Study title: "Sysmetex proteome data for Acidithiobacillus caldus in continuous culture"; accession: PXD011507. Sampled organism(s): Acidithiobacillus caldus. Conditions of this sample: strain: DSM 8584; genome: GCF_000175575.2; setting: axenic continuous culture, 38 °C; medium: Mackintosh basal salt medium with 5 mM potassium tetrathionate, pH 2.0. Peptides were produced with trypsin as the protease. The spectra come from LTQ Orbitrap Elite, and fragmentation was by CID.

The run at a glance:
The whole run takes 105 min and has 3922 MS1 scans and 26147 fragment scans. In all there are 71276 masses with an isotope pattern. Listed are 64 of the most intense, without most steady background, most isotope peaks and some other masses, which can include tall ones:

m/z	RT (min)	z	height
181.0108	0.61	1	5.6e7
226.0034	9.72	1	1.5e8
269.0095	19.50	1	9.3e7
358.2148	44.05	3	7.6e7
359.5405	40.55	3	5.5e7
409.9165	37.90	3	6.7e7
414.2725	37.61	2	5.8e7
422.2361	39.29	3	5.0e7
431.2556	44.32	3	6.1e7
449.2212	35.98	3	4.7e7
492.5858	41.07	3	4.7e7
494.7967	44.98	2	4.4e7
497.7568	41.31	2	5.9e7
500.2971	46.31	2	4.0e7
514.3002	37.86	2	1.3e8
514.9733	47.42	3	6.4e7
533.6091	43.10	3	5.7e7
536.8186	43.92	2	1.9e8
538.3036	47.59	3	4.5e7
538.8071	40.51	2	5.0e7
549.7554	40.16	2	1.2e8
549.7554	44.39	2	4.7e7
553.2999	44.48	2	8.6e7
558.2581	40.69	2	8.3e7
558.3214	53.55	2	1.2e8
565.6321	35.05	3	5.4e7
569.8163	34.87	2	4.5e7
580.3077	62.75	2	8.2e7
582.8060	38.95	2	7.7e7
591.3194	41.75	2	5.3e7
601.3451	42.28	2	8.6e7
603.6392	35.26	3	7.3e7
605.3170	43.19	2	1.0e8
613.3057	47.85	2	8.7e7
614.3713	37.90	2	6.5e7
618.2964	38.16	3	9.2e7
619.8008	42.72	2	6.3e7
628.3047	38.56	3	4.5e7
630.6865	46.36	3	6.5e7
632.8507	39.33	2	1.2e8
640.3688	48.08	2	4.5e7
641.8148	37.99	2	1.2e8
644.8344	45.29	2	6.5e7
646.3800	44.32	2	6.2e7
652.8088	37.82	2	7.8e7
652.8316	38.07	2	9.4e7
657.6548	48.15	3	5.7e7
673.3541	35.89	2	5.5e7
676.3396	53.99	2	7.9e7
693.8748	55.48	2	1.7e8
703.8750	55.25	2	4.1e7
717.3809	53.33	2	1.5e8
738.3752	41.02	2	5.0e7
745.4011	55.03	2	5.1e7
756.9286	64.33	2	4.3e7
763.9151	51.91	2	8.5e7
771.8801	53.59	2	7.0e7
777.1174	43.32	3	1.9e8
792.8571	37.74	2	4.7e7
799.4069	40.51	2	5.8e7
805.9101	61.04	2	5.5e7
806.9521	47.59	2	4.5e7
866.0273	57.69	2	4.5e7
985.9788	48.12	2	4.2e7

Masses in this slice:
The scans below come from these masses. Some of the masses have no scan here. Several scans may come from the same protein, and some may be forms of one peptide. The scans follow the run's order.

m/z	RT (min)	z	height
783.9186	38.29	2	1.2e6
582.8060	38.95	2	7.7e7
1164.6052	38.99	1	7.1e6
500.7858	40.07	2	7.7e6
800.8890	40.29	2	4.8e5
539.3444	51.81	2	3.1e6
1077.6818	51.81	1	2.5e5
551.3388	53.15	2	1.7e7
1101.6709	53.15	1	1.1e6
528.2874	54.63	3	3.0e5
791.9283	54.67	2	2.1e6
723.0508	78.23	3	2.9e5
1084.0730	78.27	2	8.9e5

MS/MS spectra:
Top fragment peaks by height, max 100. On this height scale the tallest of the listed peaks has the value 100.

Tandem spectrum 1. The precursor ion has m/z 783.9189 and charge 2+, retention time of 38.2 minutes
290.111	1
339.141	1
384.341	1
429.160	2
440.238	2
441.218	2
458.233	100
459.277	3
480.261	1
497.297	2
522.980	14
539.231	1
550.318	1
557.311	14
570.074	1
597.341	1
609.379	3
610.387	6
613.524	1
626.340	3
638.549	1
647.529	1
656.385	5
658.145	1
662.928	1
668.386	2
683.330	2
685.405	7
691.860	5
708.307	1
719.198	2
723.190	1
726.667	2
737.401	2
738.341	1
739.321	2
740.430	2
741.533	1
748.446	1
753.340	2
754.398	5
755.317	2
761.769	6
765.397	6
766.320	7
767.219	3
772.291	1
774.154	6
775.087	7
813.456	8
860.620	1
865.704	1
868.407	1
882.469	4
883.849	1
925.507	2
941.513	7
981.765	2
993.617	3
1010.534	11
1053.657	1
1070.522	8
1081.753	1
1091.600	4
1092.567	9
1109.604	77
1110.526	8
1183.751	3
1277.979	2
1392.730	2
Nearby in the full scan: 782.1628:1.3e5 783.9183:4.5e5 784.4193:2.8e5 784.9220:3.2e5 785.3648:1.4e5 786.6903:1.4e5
Identified fragments: 458.233 y4; 557.311 y5 +V; 941.513 y8 +QQQ; 1070.522 y9 +E; 691.860 y12++ +AQL; 497.297 b5; 626.340 b6 +E; 754.398 b7 +Q; 882.469 b8 +Q; 1010.534 b9 +Q; 1109.604 b10 +V; 1392.730 b13 +PAD; 440.238 y4-H2O; 441.218 y4-NH3; 683.330 y12-NH3++; 737.401 b7-NH3; 1091.600 b10-H2O; 1092.567 b10-NH3
Possible peptides:
  ALAQLEQQQVPADR (99%)
Protein: OmpA-like domain-containing protein (BAE27_07260, A0A1E7YMX5)

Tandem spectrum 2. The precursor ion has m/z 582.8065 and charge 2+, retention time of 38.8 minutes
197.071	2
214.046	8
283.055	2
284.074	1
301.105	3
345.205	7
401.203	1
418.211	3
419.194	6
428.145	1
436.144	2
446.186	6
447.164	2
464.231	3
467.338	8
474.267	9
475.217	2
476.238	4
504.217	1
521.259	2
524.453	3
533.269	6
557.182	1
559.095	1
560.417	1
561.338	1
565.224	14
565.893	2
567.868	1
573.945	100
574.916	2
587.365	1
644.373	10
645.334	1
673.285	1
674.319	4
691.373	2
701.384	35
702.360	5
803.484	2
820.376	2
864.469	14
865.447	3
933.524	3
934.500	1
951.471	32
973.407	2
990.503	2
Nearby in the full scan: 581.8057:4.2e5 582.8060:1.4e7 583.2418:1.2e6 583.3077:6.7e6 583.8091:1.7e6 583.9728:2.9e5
Identified fragments: 474.267 y4; 587.365 y5 +I; 644.373 y6 +G; 701.384 y7 +G; 864.469 y8 +Y; 951.471 y9 +S; 476.238 y9++; 533.269 y10++ +N; 464.231 b4; 820.376 b8; 990.503 b10 +GL; 446.186 b4-H2O; 504.217 b5-NH3; 674.319 b7-NH3
Possible peptides:
  VNSYGGIEGLR (99%)
Protein: Porin (BAE27_08655, A0A1E7YM41)

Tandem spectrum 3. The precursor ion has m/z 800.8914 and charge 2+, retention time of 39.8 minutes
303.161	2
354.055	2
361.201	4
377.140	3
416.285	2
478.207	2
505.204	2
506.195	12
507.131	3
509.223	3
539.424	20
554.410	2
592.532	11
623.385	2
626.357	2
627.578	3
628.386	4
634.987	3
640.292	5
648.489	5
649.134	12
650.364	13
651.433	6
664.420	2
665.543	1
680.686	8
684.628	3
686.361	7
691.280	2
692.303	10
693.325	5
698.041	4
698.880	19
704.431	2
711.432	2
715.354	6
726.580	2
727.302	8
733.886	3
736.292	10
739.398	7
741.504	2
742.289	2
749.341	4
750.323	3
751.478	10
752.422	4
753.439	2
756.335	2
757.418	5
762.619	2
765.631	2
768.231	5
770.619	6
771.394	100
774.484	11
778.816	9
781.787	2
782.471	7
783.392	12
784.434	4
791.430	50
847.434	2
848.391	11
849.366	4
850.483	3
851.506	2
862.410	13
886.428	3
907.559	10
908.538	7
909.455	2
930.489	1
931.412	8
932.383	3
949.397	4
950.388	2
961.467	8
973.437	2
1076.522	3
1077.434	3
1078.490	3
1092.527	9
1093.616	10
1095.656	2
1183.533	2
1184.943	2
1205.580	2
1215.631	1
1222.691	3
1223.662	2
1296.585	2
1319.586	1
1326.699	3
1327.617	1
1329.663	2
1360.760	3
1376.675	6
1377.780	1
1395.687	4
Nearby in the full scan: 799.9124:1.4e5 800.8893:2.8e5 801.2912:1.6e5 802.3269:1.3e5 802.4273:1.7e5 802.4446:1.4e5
Identified fragments: 715.354 y7; 862.410 y8 +F; 961.467 y9 +V; 1092.527 y10 +M; 1205.580 y11 +L; 1376.675 y13 +GN; 640.292 b6; 886.428 b8 +VF; 973.437 b9 +S
Possible peptides:
  SHGNLMVFSGNANPR (90%)
Protein: Ribose-phosphate pyrophosphokinase (prs, A0A1E7YJR3)

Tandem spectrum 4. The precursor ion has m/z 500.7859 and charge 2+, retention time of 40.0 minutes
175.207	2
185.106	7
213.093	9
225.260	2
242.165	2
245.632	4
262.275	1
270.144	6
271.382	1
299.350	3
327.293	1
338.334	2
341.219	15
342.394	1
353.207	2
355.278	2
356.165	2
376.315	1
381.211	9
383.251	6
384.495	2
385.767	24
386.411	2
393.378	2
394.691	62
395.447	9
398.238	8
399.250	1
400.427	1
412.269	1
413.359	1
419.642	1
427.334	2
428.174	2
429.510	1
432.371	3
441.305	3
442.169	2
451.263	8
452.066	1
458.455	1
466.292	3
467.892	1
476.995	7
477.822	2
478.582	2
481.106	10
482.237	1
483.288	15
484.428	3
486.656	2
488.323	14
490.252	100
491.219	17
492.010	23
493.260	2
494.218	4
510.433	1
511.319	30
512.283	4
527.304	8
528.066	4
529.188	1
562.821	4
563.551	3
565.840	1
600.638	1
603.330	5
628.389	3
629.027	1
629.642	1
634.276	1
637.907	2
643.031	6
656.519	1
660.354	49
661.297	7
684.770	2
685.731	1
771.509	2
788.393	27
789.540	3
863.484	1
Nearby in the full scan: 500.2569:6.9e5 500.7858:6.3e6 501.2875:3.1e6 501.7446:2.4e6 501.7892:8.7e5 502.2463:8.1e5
Identified fragments: 490.252 y4; 245.632 y4++; 603.330 y5 +I; 660.354 y6 +G; 788.393 y7 +Q; 451.263 y8++ +L; 341.219 b3 +VLQ; 398.238 b4 +G; 511.319 b5 +I; 381.211 b4-NH3
Possible peptides:
  VLQGIPMSR (99%)
Protein: DUF302 domain-containing protein (BAE27_09460, A0A1E7YLV3)

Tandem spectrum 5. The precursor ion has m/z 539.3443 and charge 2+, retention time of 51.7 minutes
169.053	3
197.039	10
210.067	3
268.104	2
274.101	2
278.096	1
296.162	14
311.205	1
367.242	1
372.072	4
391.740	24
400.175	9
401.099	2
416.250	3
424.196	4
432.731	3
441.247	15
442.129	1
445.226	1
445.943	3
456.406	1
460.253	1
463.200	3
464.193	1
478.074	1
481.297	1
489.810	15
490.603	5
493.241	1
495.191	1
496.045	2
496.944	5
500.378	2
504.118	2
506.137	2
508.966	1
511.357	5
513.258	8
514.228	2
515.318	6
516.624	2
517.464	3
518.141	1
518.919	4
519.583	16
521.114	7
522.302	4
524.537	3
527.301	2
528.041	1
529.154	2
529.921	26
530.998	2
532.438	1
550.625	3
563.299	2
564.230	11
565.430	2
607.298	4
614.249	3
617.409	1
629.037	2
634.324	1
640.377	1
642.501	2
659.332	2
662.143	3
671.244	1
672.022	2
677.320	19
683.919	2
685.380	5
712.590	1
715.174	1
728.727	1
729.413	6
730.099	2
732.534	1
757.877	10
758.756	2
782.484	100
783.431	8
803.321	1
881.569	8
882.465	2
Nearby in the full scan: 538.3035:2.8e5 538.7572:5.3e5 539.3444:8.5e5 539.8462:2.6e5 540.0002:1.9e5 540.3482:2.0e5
Identified fragments: 416.250 y4; 515.318 y5 +V; 782.484 y8 +PGI; 391.740 y8++; 881.569 y9 +V; 489.810 y10++ +P; 481.297 y10-NH3++
Possible peptides:
  VPVPGIVGIAR (99%)
Protein: EVE domain-containing protein (BAE27_03735, A0A1E7YPN3)

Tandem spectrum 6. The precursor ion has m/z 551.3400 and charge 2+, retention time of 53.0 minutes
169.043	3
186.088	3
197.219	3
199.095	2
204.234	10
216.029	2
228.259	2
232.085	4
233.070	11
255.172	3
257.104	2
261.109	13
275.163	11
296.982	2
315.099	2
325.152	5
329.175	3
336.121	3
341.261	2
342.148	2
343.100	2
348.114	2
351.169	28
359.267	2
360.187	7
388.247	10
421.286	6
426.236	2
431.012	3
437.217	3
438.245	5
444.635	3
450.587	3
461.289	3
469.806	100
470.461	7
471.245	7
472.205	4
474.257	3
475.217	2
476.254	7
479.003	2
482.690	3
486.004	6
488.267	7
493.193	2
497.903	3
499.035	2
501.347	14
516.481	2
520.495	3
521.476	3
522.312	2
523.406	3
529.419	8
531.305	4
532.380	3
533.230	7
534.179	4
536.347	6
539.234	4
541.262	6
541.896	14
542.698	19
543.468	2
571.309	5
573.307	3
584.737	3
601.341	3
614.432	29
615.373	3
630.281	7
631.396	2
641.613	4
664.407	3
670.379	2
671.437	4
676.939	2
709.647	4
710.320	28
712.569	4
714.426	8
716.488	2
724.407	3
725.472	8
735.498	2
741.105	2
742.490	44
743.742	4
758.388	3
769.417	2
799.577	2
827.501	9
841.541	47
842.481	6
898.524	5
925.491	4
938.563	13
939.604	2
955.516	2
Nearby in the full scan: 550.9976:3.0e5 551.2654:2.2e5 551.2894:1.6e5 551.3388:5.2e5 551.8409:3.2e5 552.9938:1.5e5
Identified fragments: 275.163 y3 +AGK; 388.247 y4 +I; 501.347 y5 +L; 614.432 y6 +L; 742.490 y7 +Q; 841.541 y8 +V; 421.286 y8++; 469.806 y9++ +P; 360.187 b3 +YPV; 488.267 b4 +Q; 601.341 b5 +L; 714.426 b6 +L; 827.501 b7 +I; 898.524 b8 +A; 725.472 y7-NH3; 461.289 y9-NH3++; 471.245 b4-NH3; 938.563 b9-NH3
Possible peptides:
  YPVQLLIAGK (99%)
Protein: Alpha-glucan phosphorylase (BAE27_13410, A0A1E7YJX5)

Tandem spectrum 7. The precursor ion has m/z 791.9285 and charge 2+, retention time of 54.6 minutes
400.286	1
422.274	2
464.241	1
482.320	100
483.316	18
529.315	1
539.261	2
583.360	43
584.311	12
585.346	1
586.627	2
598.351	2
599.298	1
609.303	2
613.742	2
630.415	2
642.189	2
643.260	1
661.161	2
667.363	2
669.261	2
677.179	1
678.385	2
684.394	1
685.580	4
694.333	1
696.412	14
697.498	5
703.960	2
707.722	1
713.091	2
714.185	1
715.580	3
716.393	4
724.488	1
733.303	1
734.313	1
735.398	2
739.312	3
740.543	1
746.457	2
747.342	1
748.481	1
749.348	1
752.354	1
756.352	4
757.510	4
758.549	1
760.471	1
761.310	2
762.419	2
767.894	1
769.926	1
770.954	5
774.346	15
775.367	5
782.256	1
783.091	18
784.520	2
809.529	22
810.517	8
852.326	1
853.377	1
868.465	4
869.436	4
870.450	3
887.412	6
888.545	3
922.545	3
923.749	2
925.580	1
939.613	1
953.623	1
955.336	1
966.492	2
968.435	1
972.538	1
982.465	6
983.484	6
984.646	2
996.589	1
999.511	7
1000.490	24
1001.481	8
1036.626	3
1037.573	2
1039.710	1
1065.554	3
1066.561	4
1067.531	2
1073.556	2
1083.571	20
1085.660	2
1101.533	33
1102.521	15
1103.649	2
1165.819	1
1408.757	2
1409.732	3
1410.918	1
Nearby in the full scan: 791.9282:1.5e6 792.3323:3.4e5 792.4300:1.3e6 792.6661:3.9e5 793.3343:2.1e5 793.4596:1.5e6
Identified fragments: 482.320 y4; 583.360 y5 +T; 809.529 y7 +LL; 1036.626 y9 +NI; 684.394 y12++ +SDE; 774.346 b8; 887.412 b9 +L; 1000.490 b10 +L; 1101.533 b11 +T; 1408.757 b14 +PPI; 643.260 b7-H2O; 869.436 b9-H2O; 982.465 b10-H2O; 983.484 b10-NH3; 1083.571 b11-H2O; 1073.556 a11; 483.316 y4 iso1; 870.450 b9-H2O iso1; 1001.481 b10 iso1; 1102.521 b11 iso1
Possible peptides:
  ASGSDENILLTPPIR (99%)
Protein: Large ribosomal subunit assembly factor BipA (bipA, A0A1E7YPX7)

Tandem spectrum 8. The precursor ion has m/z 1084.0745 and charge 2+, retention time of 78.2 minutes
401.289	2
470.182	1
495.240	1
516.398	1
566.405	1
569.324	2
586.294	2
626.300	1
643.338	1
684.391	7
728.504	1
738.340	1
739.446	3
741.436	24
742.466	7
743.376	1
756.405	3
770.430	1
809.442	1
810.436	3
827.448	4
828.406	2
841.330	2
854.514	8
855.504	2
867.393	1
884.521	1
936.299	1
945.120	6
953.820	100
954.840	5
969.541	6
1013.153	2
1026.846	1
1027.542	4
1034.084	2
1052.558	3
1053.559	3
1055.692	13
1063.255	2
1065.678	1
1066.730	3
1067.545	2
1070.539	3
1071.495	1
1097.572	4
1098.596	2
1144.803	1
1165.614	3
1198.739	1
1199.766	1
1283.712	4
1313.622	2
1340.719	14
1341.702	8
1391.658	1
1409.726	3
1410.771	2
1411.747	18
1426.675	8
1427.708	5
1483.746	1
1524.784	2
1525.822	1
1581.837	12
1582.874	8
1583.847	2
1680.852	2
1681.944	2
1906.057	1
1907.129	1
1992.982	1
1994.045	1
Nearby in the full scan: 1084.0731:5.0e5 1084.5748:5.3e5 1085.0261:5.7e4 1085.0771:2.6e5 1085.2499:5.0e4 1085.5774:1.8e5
Identified fragments: 401.289 y3 +LLR; 684.391 y6 +PAD; 741.436 y7 +G; 854.514 y8 +I; 969.541 y9 +D; 1097.572 y10 +Q; 1283.712 y11 +W; 1340.719 y12 +G; 1411.747 y13 +A; 1524.784 y14 +I; 1581.837 y15 +G; 1680.852 y16 +V; 1906.057 y18 +PQ; 586.294 b5; 643.338 b6 +G; 756.405 b7 +I; 827.448 b8 +A; 1070.539 b10 +GW; 1313.622 b12 +QD; 1426.675 b13 +I; 1483.746 b14 +G; 1992.982 b19; 569.324 y5-H2O; 626.300 b6-NH3; 809.442 b8-H2O; 810.436 b8-NH3; 1052.558 b10-H2O; 1409.726 b13-NH3; 855.504 y8 iso1; 1053.559 b10-H2O iso1; 1341.702 y12 iso1
Possible peptides:
  NFPQVGIAGWQDIGPADLLR (99%)
Protein: Large ribosomal subunit protein uL4 (rplD, A0A1E7YR25)

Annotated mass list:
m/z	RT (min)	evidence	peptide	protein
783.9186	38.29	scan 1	ALAQLEQQQVPADR	OmpA-like domain-containing protein (A0A1E7YMX5)
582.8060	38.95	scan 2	VNSYGGIEGLR	Porin (A0A1E7YM41)
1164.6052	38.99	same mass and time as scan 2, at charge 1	VNSYGGIEGLR	Porin (A0A1E7YM41)
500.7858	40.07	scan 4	VLQGIPMSR	DUF302 domain-containing protein (A0A1E7YLV3)
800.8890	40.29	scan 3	SHGNLMVFSGNANPR	prs
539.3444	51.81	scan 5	VPVPGIVGIAR	EVE domain-containing protein (A0A1E7YPN3)
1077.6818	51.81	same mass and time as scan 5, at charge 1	VPVPGIVGIAR	EVE domain-containing protein (A0A1E7YPN3)
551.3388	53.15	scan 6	YPVQLLIAGK	Alpha-glucan phosphorylase (A0A1E7YJX5)
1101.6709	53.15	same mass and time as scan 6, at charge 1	YPVQLLIAGK	Alpha-glucan phosphorylase (A0A1E7YJX5)
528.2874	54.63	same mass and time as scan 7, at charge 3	ASGSDENILLTPPIR	bipA
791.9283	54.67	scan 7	ASGSDENILLTPPIR	bipA
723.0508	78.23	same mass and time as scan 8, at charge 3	NFPQVGIAGWQDIGPADLLR	rplD
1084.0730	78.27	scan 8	NFPQVGIAGWQDIGPADLLR	rplD